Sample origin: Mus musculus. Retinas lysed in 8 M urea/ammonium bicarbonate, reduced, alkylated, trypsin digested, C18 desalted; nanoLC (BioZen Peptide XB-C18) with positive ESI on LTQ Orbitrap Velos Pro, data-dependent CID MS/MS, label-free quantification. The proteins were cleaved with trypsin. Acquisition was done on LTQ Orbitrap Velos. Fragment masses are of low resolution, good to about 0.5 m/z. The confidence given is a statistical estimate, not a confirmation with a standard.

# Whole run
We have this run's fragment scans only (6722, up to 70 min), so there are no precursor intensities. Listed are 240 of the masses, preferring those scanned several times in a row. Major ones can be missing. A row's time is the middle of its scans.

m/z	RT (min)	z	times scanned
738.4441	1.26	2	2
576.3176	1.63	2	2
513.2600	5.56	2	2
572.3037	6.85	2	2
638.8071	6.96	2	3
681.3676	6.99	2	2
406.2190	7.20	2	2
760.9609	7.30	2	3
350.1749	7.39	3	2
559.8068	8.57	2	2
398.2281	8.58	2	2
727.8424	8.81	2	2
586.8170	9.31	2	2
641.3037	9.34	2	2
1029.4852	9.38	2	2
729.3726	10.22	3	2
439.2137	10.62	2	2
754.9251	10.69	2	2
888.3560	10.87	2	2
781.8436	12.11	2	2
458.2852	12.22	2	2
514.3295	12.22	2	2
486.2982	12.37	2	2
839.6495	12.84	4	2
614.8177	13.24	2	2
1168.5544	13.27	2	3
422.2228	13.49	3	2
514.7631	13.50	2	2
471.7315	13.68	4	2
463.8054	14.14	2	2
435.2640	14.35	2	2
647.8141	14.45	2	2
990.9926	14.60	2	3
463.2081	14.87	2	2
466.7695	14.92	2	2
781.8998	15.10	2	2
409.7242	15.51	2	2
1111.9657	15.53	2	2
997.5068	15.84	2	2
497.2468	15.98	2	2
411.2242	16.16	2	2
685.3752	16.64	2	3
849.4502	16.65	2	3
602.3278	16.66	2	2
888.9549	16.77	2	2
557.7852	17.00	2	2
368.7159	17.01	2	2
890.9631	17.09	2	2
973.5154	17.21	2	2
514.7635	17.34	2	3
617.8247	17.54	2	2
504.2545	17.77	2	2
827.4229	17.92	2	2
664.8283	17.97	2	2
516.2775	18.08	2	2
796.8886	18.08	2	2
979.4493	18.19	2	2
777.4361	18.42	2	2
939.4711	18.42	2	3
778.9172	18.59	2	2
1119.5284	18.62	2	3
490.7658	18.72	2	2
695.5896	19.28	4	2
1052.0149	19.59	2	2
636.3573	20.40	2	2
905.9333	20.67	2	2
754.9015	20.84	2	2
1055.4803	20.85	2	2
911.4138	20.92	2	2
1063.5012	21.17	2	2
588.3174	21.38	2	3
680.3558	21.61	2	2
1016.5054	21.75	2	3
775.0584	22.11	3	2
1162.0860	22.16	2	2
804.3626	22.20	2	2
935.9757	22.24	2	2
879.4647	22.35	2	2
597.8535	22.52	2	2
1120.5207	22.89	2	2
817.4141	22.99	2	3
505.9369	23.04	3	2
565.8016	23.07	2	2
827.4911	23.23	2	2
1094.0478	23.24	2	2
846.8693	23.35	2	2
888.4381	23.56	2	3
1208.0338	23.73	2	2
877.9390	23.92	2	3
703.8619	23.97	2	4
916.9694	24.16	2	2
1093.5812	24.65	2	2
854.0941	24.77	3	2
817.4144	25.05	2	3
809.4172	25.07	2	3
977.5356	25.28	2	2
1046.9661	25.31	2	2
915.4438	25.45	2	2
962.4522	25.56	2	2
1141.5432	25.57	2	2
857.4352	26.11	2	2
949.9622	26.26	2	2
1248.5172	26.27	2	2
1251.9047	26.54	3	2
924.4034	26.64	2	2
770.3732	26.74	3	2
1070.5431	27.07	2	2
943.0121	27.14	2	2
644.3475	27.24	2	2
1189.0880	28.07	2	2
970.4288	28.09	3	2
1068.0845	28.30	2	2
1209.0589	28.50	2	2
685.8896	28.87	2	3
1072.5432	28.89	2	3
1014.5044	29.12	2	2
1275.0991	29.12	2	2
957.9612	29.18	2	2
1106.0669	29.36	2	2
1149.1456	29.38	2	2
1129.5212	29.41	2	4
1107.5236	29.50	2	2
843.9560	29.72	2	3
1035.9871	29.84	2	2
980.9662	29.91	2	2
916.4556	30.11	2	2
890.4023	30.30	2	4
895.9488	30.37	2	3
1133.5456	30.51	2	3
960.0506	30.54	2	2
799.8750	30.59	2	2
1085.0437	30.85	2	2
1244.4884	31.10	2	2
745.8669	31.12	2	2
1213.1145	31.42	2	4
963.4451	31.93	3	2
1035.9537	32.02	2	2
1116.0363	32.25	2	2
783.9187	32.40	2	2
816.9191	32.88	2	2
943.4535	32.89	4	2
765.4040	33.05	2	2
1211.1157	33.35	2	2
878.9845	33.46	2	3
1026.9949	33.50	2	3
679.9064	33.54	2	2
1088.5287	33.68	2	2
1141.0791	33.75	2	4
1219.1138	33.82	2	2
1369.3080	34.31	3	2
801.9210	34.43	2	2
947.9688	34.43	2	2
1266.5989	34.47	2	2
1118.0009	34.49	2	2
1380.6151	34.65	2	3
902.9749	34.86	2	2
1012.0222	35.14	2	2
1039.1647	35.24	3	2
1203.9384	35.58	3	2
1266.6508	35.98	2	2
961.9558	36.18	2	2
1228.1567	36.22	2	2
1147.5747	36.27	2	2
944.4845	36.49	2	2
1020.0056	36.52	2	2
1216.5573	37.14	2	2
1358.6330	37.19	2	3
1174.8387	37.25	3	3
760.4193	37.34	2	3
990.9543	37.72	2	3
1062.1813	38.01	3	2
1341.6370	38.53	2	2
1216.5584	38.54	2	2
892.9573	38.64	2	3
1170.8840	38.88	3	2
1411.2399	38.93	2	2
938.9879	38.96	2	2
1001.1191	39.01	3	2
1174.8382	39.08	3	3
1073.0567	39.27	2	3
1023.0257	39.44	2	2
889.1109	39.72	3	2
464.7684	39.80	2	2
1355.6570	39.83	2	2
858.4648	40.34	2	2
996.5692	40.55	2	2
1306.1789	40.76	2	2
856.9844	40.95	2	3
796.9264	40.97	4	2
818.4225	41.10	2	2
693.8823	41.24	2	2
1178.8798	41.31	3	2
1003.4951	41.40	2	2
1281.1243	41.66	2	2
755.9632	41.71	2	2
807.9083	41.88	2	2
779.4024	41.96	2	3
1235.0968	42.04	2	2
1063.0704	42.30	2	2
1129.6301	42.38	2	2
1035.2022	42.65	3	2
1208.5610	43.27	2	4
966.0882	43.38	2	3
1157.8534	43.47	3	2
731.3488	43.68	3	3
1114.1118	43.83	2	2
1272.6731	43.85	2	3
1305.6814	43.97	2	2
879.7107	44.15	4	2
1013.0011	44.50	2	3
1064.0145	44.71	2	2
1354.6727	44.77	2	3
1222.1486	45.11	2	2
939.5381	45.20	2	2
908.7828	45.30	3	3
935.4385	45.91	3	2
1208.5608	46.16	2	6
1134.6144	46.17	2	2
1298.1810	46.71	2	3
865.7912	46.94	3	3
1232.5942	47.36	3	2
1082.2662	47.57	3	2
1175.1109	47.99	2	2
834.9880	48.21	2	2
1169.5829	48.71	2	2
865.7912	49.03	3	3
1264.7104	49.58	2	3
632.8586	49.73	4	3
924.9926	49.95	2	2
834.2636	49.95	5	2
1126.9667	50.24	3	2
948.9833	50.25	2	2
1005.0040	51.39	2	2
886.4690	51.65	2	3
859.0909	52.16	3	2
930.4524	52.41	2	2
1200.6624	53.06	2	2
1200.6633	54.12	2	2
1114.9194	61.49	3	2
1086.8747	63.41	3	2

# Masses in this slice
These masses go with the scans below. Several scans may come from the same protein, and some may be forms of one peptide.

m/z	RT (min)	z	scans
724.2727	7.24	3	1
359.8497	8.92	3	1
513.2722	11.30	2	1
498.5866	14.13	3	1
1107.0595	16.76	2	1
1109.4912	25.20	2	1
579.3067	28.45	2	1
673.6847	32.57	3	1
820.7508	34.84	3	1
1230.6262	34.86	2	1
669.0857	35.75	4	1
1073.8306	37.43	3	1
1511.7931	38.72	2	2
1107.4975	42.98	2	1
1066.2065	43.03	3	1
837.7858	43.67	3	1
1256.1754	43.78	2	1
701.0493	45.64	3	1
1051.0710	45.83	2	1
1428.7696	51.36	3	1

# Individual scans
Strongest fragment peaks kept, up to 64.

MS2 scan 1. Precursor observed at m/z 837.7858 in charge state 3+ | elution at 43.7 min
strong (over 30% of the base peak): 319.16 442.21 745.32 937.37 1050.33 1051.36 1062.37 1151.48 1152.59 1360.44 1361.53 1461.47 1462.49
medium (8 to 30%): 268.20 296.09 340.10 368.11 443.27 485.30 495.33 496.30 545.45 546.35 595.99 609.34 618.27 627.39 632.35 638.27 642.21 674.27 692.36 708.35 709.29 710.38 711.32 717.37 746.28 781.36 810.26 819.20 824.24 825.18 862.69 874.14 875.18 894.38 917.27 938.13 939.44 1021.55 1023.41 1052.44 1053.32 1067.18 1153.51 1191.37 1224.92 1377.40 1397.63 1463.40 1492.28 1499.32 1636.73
Matched peaks: 319.16 [y3 +SGR], 674.27 [y6 +ELL], 745.32 [y7 +A], 874.14 [y8 +E], 1021.55 [y9 +F], 632.35 [y11++ +NQ], 1360.44 [y12 +P], 1461.47 [y13 +T], 442.21 [b4], 638.27 [b6 +PV], 709.29 [b7 +A], 824.24 [b8 +D], 1050.33 [b10 +II], 1151.48 [b11 +T], 819.20 [b15++], 810.26 [b15-H2O++], 937.37 [b9 or y17++], 443.27 [b4 M+1], 746.28 [y7 M+1], 1051.36 [b10 M+1], 1152.59 [b11 M+1], 1361.53 [y12 M+1]
Top hit: DKVVPVADIITPNQFEAELLSGR (0.99)
From: Pyridoxal kinase (Pdxk, Q8K183)

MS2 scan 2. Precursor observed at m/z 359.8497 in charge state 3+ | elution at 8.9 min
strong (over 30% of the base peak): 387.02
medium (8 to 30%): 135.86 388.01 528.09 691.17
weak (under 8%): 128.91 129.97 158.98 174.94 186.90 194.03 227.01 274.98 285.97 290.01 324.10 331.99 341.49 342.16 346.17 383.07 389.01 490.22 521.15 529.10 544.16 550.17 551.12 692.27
Matched peaks: 174.94 [y1 +R], 290.01 [y5++], 691.17 [y6 +I], 387.02 [b4], 388.01 [b4 M+1], 692.27 [y6 M+1]
Top hit: (pyro)-QSSTIAKM(ox)GR (0.50)
From: Protein STPG4 (Stpg4, Q9DAG5), if the peptide is right

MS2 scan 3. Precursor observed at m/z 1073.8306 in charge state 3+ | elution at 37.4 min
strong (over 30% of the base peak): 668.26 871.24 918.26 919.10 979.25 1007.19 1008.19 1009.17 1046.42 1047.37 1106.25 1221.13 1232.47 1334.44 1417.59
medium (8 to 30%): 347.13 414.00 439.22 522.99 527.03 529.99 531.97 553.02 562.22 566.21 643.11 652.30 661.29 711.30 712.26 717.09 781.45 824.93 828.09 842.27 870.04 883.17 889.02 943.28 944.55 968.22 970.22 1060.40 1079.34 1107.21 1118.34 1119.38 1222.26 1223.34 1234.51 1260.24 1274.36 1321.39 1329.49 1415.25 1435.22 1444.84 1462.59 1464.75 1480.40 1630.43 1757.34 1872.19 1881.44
Matched peaks: 347.13 [y3 +LSK], 562.22 [y5 +QS], 661.29 [y6 +V], 918.26 [y8 +QE], 1046.42 [y9 +K], 1232.47 [y11 +SV], 943.28 [y16++], 522.99 [b4], 870.04 [b7 +YAL], 1007.19 [b8 +H], 1106.25 [b9 +V], 1221.13 [b10 +D], 1334.44 [b11 +I], 979.25 [a8], 1329.49 [b22++ or y12-H2O], 919.10 [y8 M+1], 1008.19 [b8 M+1], 1222.26 [b10 M+1]
Top hit: SC(cam)C(cam)DYALHVDITHWNDSVKQEVQSLSK (0.99)
From: Dihydropyrimidinase-related protein 3 (Dpysl3, Q62188)

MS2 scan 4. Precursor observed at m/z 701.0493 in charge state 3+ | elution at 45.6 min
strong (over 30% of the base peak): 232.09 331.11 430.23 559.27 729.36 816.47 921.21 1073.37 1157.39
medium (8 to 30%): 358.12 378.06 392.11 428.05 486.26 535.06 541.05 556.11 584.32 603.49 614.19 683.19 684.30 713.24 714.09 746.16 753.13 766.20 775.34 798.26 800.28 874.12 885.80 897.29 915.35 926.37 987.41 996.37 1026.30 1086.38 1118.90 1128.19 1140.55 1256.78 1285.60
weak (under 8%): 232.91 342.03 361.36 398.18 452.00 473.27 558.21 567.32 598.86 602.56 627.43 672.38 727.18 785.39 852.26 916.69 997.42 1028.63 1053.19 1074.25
Matched peaks: 232.09 [y2 +GR], 331.11 [y3 +V], 430.23 [y4 +V], 559.27 [y5 +E], 672.38 [y6 +L], 729.36 [y7 +G], 816.47 [y8 +S], 915.35 [y9 +V], 1028.63 [y10 +L], 1157.39 [y11 +E], 987.41 [y19++], 1073.37 [b10], 1285.60 [b12 +LV], 885.80 [b17++], 1140.55 [y11-NH3], 342.03 [b3-H2O], 926.37 [b9-H2O or b18-H2O++], 1074.25 [b10 M+1]
Top hit: KAC(cam)ADITLAELVSGLEVVGR (0.99)
From: Guanine nucleotide-binding protein G(I)/G(S)/G(T) subunit beta-3 (Gnb3, Q61011)

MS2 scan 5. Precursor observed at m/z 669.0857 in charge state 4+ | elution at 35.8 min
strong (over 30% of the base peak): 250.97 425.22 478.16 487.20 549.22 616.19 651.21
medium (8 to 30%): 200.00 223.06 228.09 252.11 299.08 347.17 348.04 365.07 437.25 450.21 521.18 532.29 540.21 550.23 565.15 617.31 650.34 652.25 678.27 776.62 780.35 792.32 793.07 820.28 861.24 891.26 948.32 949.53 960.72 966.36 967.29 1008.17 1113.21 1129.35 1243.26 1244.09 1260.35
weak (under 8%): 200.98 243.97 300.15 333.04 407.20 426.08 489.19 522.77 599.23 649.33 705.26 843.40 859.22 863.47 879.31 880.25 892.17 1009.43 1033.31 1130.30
Matched peaks: 487.20 [y4], 243.97 [y4++], 616.19 [y5 +E], 250.97 [b2 +HL], 365.07 [b3 +N], 478.16 [b4 +L], 549.22 [b5 +A], 678.27 [b6 +E], 792.32 [b7 +N], 879.31 [b8 +S], 966.36 [b9 +S], 1129.35 [b10 +Y], 565.15 [b10++], 599.23 [y5-NH3], 347.17 [b3-H2O], 532.29 [b5-NH3], 861.24 [b8-H2O], 948.32 [b9-H2O], 223.06 [a2], 450.21 [a4], 521.18 [a5], 617.31 [y5 M+1], 967.29 [b9 M+1], 1130.30 [b10 M+1]
Top hit: HLNLAENSSYMHVYRELEQAIR (0.99)
From: Protein kinase C and casein kinase substrate in neurons protein 1 (Pacsin1, Q61644)

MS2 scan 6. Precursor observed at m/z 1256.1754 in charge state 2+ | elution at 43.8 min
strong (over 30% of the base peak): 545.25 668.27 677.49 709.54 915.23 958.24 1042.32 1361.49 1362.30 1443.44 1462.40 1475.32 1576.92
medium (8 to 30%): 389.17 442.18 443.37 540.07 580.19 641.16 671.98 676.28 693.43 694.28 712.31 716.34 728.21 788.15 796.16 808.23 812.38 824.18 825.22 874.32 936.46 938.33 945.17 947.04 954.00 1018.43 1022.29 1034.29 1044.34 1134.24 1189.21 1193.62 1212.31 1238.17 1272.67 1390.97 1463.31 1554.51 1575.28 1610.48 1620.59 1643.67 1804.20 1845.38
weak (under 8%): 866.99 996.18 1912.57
The same neutral mass as scan 1, in a different charge state and at about the same time. Recurring here: that scan's b4, b7, b8 and y8.
Matched peaks: 545.25 [y5], 874.32 [y8 +EAE], 788.15 [y14++], 442.18 [b4], 709.54 [b7 +PVA], 824.18 [b8 +D], 728.21 [y7-NH3], 671.98 [y12-H2O++]
Top hit: DKVVPVADIITPNQFEAELLSGR (0.90)
From: Pyridoxal kinase (Pdxk, Q8K183)

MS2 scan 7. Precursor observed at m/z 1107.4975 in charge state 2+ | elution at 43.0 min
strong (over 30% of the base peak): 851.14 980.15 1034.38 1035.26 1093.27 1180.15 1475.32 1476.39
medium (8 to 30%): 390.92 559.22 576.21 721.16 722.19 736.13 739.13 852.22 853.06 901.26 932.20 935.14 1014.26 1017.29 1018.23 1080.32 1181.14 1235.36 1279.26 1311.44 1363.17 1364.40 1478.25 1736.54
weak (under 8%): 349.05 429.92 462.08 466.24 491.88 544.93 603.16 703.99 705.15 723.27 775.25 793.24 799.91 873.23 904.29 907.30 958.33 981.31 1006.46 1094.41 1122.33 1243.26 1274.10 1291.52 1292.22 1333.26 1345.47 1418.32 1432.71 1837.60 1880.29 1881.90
Matched peaks: 491.88 [y4], 736.13 [y6 +PF], 851.14 [y7 +D], 980.15 [y8 +E], 1093.27 [y9 +I], 1180.15 [y10 +S], 1279.26 [y11 +V], 1475.32 [y13 +PV], 462.08 [b4], 576.21 [b5 +N], 739.13 [b6 +Y], 935.14 [b8 +PV], 1034.38 [b9 +V], 1837.60 [b16], 721.16 [b6-H2O], 722.19 [b6-NH3], 1017.29 [b9-NH3], 1345.47 [b12-H2O], 907.30 [a8], 723.27 [b6-NH3 M+1], 981.31 [y8 M+1], 1035.26 [b9 M+1], 1094.41 [y9 M+1], 1181.14 [y10 M+1], 1476.39 [y13 M+1]
Top hit: SFVQNYPVVSIEDPFDQDD (0.99)
From: Alpha-enolase (Eno1, P17182)

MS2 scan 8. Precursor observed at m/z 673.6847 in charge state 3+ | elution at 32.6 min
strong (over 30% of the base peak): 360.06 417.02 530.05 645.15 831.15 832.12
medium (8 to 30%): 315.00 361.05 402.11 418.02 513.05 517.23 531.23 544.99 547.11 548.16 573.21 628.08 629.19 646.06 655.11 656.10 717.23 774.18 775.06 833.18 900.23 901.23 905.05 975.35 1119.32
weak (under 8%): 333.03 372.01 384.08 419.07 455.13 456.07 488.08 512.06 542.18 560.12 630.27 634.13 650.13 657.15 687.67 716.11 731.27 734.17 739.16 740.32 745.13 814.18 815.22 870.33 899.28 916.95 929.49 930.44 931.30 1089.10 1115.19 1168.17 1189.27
Matched peaks: 360.06 [y3 +GQR], 417.02 [y4 +G], 645.15 [y6 +DI], 831.15 [y7 +W], 930.44 [y8 +V], 916.95 [y16++], 315.00 [b3 +SVQ], 402.11 [b4 +S], 734.17 [b7 +QGF], 975.35 [b9 +KL], 488.08 [b9++], 544.99 [b10++ +N], 687.67 [b12++ +VW], 628.08 [y6-NH3], 814.18 [y7-NH3], 384.08 [b4-H2O], 716.11 [b7-H2O], 513.05 [b5-NH3 or y5-NH3], 530.05 [b5 or y5], 717.23 [y12++ or b7-NH3], 361.05 [y3 M+1], 418.02 [y4 M+1], 646.06 [y6 M+1], 832.12 [y7 M+1]
Top hit: SVQSQGFKLNVWDIGGQR (0.99)
From: ADP-ribosylation factor-like protein 3 (Arl3, Q9WUL7)

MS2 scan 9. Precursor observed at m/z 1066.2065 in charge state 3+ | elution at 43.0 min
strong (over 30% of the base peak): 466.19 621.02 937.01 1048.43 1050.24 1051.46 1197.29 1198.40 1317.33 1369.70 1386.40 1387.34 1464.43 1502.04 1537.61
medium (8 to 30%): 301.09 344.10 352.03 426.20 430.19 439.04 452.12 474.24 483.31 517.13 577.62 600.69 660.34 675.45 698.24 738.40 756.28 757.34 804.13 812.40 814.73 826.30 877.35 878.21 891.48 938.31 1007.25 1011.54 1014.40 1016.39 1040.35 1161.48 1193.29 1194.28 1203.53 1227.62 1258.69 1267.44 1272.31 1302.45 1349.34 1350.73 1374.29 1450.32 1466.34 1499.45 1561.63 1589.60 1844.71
Matched peaks: 466.19 [y4], 938.31 [y8], 1198.40 [y10 +FI], 1386.40 [y12 +ST], 1499.45 [y13 +I], 1194.28 [b12], 1350.73 [b13 +R], 812.40 [b9-NH3]
Top hit: LSVNSVTAGDYSRPLHISTFIN(deam)ELDSGFR (0.25) / LSVNSVTAGDYSRPLHISTFINELDSGFR picked at isotope +1 (0.05)
The extra dalton could be deamidation or an isotope peak.
From: Translin (Tsn, Q62348), if the peptide is right

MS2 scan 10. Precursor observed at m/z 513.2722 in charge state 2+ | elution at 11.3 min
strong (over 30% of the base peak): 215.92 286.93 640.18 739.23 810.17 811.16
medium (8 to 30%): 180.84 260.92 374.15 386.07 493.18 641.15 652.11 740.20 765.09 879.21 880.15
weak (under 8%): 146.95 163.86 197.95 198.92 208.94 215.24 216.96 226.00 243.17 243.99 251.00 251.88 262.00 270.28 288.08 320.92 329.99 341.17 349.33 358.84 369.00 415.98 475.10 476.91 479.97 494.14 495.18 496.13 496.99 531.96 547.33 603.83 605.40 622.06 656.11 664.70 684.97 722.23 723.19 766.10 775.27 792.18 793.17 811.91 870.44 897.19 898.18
Matched peaks: 146.95 [y1 +K], 260.92 [y2 +N], 374.15 [y3 +I], 475.10 [y4 +T], 652.11 [b7], 765.09 [b8 +I], 879.21 [b9 +N], 722.23 [y7-H2O], 766.10 [b8 M+1]
Top hit: EGVHAGTINK (0.90)
From: a variant or close relative of Profilin-2 (Pfn2, Q9JJV2)

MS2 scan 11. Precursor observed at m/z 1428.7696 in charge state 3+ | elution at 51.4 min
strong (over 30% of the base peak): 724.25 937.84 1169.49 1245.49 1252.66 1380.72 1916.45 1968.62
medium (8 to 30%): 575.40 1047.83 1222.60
Matched peaks: 1252.66 [y12], 1380.72 [y13 +K], 724.25 [b6], 575.40 [b10++]
Top hit: LLSHC(cam)LLVTLASHHPADFTPAVHASLDKFLASVSTVLTSK (0.30) / LLSHC(cam)LLVTLASHHPADFTPAVHASLDKFIASVSTVLTSK (0.30)
Leucine and isoleucine cannot be told apart here.
From: Alpha globin 1 (Hba-a1, Q91VB8), if the peptide is right

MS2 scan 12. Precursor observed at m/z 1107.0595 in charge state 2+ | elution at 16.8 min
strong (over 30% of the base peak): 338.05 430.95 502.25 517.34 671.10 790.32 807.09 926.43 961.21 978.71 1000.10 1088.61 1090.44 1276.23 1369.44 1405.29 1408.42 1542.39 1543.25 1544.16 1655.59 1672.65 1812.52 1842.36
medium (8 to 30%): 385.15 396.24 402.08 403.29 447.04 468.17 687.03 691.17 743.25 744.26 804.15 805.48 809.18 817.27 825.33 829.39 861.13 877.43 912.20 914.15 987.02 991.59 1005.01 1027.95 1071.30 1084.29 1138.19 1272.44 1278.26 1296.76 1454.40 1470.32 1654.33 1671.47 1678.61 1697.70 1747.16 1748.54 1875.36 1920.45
Matched peaks: 402.08 [y3 +LNR], 743.25 [y6 +PED], 914.15 [y8 +NG], 1276.23 [y11 +YQA], 1405.29 [y12 +E], 1542.39 [y13 +H], 671.10 [b6], 1470.32 [b13], 790.32 [b7-H2O], 1678.61 [b15-H2O], 1543.25 [y13 M+1]
Top hit: KFPGIKHEYQANGPEDLNR (0.90)
From: Destrin (Dstn, Q9R0P5)

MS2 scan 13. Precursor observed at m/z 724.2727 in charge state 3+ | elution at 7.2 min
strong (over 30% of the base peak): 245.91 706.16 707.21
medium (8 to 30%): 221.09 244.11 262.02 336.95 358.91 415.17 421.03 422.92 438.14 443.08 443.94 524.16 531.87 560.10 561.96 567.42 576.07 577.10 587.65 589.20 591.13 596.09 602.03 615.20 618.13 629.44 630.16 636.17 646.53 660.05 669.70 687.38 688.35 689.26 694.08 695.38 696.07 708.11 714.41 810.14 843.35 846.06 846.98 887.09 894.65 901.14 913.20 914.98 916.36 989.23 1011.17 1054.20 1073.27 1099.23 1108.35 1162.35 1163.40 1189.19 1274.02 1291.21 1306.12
Matched peaks: nothing assigned
Top hit: no peptide assigned

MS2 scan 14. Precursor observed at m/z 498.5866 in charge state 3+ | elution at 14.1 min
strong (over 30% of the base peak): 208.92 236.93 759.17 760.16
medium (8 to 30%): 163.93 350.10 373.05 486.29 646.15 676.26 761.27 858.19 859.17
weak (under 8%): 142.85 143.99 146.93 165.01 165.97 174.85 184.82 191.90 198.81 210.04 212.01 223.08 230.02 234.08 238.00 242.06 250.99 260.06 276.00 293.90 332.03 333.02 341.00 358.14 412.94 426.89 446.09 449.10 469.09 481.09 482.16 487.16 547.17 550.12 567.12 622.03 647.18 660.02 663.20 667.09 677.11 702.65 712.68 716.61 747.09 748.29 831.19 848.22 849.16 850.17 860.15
Matched peaks: 146.93 [y1 +K], 260.06 [y2 +L], 373.05 [y3 +L], 486.29 [y4 +L], 646.15 [y5 +C(cam)], 676.26 [y11++], 142.85 [b2 +AA], 230.02 [b3 +S], 341.00 [b4-H2O], 647.18 [y5 M+1]
Top hit: AASEKSC(cam)NC(cam)LLLK (0.99)
From: Alpha-enolase (Eno1, P17182)

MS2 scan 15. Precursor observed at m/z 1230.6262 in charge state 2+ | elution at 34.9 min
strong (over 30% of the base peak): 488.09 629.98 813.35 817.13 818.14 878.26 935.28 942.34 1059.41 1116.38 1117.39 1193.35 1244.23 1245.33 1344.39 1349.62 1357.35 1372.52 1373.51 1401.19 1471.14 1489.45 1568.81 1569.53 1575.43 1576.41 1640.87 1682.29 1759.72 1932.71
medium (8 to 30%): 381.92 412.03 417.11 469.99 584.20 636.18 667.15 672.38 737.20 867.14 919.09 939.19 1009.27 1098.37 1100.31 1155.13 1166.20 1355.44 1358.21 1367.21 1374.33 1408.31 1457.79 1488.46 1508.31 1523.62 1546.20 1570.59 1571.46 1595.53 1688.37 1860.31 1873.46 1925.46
Matched peaks: 488.09 [y4], 817.13 [y7 +TEV], 1059.41 [y9 +LE], 1116.38 [y10 +G], 1372.52 [y12 +KQ], 1344.39 [b13], 469.99 [y4-H2O], 1098.37 [y10-H2O], 1355.44 [y12-NH3], 417.11 [y3 or b4]
Top hit: SEAELATALSDKQGLETEVAELR (0.90)
From: Lamin-B2 (Lmnb2, P21619)

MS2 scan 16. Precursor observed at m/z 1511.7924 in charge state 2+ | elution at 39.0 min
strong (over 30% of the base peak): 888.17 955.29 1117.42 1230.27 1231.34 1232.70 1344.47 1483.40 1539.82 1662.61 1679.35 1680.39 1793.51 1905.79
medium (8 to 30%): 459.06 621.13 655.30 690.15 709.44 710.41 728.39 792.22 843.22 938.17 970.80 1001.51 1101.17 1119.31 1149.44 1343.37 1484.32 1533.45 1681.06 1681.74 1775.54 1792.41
Matched peaks: 955.29 [y10], 1483.40 [y15], 1679.35 [y17 +PV], 1905.79 [y19 +IL], 621.13 [b6], 792.22 [b8 +GN], 1117.42 [b11 +PEV], 1230.27 [b12 +I], 1343.37 [b13 +L], 1539.82 [b15 +PV], 938.17 [y10-NH3], 1662.61 [y17-NH3], 1001.51 [b10-NH3], 1484.32 [y15 M+1], 1680.39 [y17 M+1]
Top hit: HIADLAGNPEVILPVPAFNVIN(deam)GGSHAGNK (0.35) / HIADLAGNPEVILPVPAFNVINGGSHAGN(deam)K (0.20)
Same sequence; the site is what is uncertain.
From: Alpha-enolase (Eno1, P17182), if the peptide is right

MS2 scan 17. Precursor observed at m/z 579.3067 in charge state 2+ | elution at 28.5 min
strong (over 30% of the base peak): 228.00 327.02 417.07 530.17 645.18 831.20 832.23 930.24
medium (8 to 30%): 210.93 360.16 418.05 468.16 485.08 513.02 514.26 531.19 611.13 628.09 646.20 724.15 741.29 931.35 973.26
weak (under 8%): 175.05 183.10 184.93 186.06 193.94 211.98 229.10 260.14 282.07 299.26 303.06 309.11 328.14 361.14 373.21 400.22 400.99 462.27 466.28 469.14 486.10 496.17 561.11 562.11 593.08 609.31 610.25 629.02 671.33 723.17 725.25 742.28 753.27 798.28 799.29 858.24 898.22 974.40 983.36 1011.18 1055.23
Relative to scan 8, the neutral mass is about 861.43 Da lighter. The peaks in common include that scan's y3, y4, y6, y7 and y8.
Matched peaks: 175.05 [y1 +R], 303.06 [y2 +Q], 360.16 [y3 +G], 417.07 [y4 +G], 530.17 [y5 +I], 645.18 [y6 +D], 831.20 [y7 +W], 930.24 [y8 +V], 228.00 [b2 +LN], 327.02 [b3 +V], 513.02 [b4 +W], 628.09 [b5 +D], 741.29 [b6 +I], 798.28 [b7 +G], 983.36 [b9 +GQ], 210.93 [b2-NH3], 309.11 [b3-H2O], 496.17 [b4-NH3], 610.25 [b5-H2O], 611.13 [b5-NH3], 723.17 [b6-H2O], 724.15 [b6-NH3], 485.08 [a4], 361.14 [y3 M+1], 418.05 [y4 M+1], 531.19 [y5 M+1], 629.02 [b5 M+1], 646.20 [y6 M+1], 725.25 [b6-NH3 M+1], 742.28 [b6 M+1], 799.29 [b7 M+1], 832.23 [y7 M+1], 931.35 [y8 M+1]
Top hit: LNVWDIGGQR (0.99)
From: ADP-ribosylation factor-like protein 3 (Arl3, Q9WUL7)

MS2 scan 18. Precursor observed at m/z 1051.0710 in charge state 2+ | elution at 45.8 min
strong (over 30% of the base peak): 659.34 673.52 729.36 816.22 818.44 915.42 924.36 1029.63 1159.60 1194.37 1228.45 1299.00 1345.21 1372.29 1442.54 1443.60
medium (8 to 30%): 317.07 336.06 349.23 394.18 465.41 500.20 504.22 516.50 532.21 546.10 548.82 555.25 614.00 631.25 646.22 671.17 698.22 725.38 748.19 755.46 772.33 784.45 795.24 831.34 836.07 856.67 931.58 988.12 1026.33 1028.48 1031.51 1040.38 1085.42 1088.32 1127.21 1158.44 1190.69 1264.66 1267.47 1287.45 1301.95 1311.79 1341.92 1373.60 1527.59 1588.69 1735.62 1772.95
Same neutral mass as scan 4, at another charge and at about the same time. Recurring here: scan 4's y7, y8, y9 and y10.
Matched peaks: 729.36 [y7], 816.22 [y8 +S], 915.42 [y9 +V], 1028.48 [y10 +L], 1228.45 [y12 +AE], 671.17 [y13++ +L], 1442.54 [y14 +T], 546.10 [b5], 659.34 [b6 +I], 1372.29 [b13], 1267.47 [b12-H2O], 631.25 [a6], 1158.44 [a11], 1443.60 [y14 M+1]
Top hit: KAC(cam)ADITLAELVSGLEVVGR (0.99)
From: Guanine nucleotide-binding protein G(I)/G(S)/G(T) subunit beta-3 (Gnb3, Q61011)

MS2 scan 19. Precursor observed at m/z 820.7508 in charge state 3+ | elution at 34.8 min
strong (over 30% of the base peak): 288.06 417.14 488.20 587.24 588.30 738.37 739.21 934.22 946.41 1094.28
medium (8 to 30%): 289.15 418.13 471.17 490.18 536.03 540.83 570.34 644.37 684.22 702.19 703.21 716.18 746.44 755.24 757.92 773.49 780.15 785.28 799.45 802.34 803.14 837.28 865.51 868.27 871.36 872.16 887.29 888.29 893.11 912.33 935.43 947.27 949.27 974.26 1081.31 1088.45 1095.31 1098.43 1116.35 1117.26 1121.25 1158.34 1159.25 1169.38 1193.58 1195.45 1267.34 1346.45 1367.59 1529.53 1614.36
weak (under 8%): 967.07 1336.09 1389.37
Matched peaks: 488.20 [y4], 587.24 [y5 +V], 716.18 [y6 +E], 946.41 [y8 +ET], 644.37 [y18+++], 702.19 [b7], 1088.45 [b11], 757.92 [b15++], 471.17 [y4-NH3], 570.34 [y5-NH3], 799.45 [y7-H2O], 1098.43 [y10-H2O], 684.22 [b7-H2O], 755.24 [b8-H2O], 288.06 [b3 or y2], 417.14 [y3 or b4], 588.30 [y5 M+1], 947.27 [y8 M+1]
Top hit: SEAELATALSDKQGLETEVAELR (0.90)
From: Lamin-B2 (Lmnb2, P21619)

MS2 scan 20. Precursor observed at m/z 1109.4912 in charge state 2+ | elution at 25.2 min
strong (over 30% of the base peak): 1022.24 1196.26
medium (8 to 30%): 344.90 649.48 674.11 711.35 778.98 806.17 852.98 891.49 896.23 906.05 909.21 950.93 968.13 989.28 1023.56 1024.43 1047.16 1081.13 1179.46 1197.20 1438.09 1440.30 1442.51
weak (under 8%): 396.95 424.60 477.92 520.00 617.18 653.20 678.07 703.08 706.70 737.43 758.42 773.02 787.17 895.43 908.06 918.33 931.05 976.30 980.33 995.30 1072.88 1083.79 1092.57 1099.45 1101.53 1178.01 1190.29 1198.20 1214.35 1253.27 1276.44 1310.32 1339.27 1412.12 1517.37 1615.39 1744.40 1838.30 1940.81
Matched peaks: 909.21 [y7], 1022.24 [y8 +L], 995.30 [y16++], 1081.13 [b9], 1196.26 [b10 +D], 1440.30 [b12 +LM], 674.11 [y5-NH3], 617.18 [y10-H2O++], 520.00 [b5-H2O], 1197.20 [b10 M+1]
Top hit: IDDGHRLC(cam)NDLMSC(cam)VQER (0.90)
From: Protein kinase C and casein kinase substrate in neurons protein 1 (Pacsin1, Q61644)

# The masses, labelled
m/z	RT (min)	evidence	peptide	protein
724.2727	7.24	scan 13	unknown	-
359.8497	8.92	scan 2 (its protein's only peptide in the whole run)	(pyro)-QSSTIAKM(ox)GR (uncertain)	Stpg4, if the peptide is right (rests on one peptide)
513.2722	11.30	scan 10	EGVHAGTINK	a variant or close relative of Pfn2
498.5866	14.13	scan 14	AASEKSC(cam)NC(cam)LLLK	Eno1
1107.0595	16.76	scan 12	KFPGIKHEYQANGPEDLNR	Dstn
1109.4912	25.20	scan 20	IDDGHRLC(cam)NDLMSC(cam)VQER	Pacsin1
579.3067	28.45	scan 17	LNVWDIGGQR	Arl3
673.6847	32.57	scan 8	SVQSQGFKLNVWDIGGQR	Arl3
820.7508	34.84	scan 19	SEAELATALSDKQGLETEVAELR	Lmnb2
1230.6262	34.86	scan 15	SEAELATALSDKQGLETEVAELR	Lmnb2
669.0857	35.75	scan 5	HLNLAENSSYMHVYRELEQAIR	Pacsin1
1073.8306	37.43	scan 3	SC(cam)C(cam)DYALHVDITHWNDSVKQEVQSLSK	Dpysl3
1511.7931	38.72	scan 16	HIADLAGNPEVILPVPAFNVIN(deam)GGSHAGNK (only a guess)	Eno1, if the peptide is right
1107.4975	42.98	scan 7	SFVQNYPVVSIEDPFDQDD	Eno1
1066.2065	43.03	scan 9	LSVNSVTAGDYSRPLHISTFIN(deam)ELDSGFR (only a guess)	Tsn, if the peptide is right
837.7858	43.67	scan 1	DKVVPVADIITPNQFEAELLSGR	Pdxk
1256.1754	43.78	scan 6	DKVVPVADIITPNQFEAELLSGR	Pdxk
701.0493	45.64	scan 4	KAC(cam)ADITLAELVSGLEVVGR	Gnb3
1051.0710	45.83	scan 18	KAC(cam)ADITLAELVSGLEVVGR	Gnb3
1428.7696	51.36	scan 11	LLSHC(cam)LLVTLASHHPADFTPAVHASLDKFLASVSTVLTSK (only a guess)	Hba-a1, if the peptide is right

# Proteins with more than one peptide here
- Scans 5 and 20: 2 peptides of Protein kinase C and casein kinase substrate in neurons protein 1 (Pacsin1, Q61644). These scans cover residues 29-46 and 252-273 of its 441 residues.
- Scans 7 and 14: 2 peptides of Alpha-enolase (Eno1, P17182). These scans cover residues 282-300 and 331-343 of its 434 residues. Scan 16 may belong here too.
- Scans 8 and 17: 2 peptides of ADP-ribosylation factor-like protein 3 (Arl3, Q9WUL7). These scans cover residues 55-72 of its 182 residues.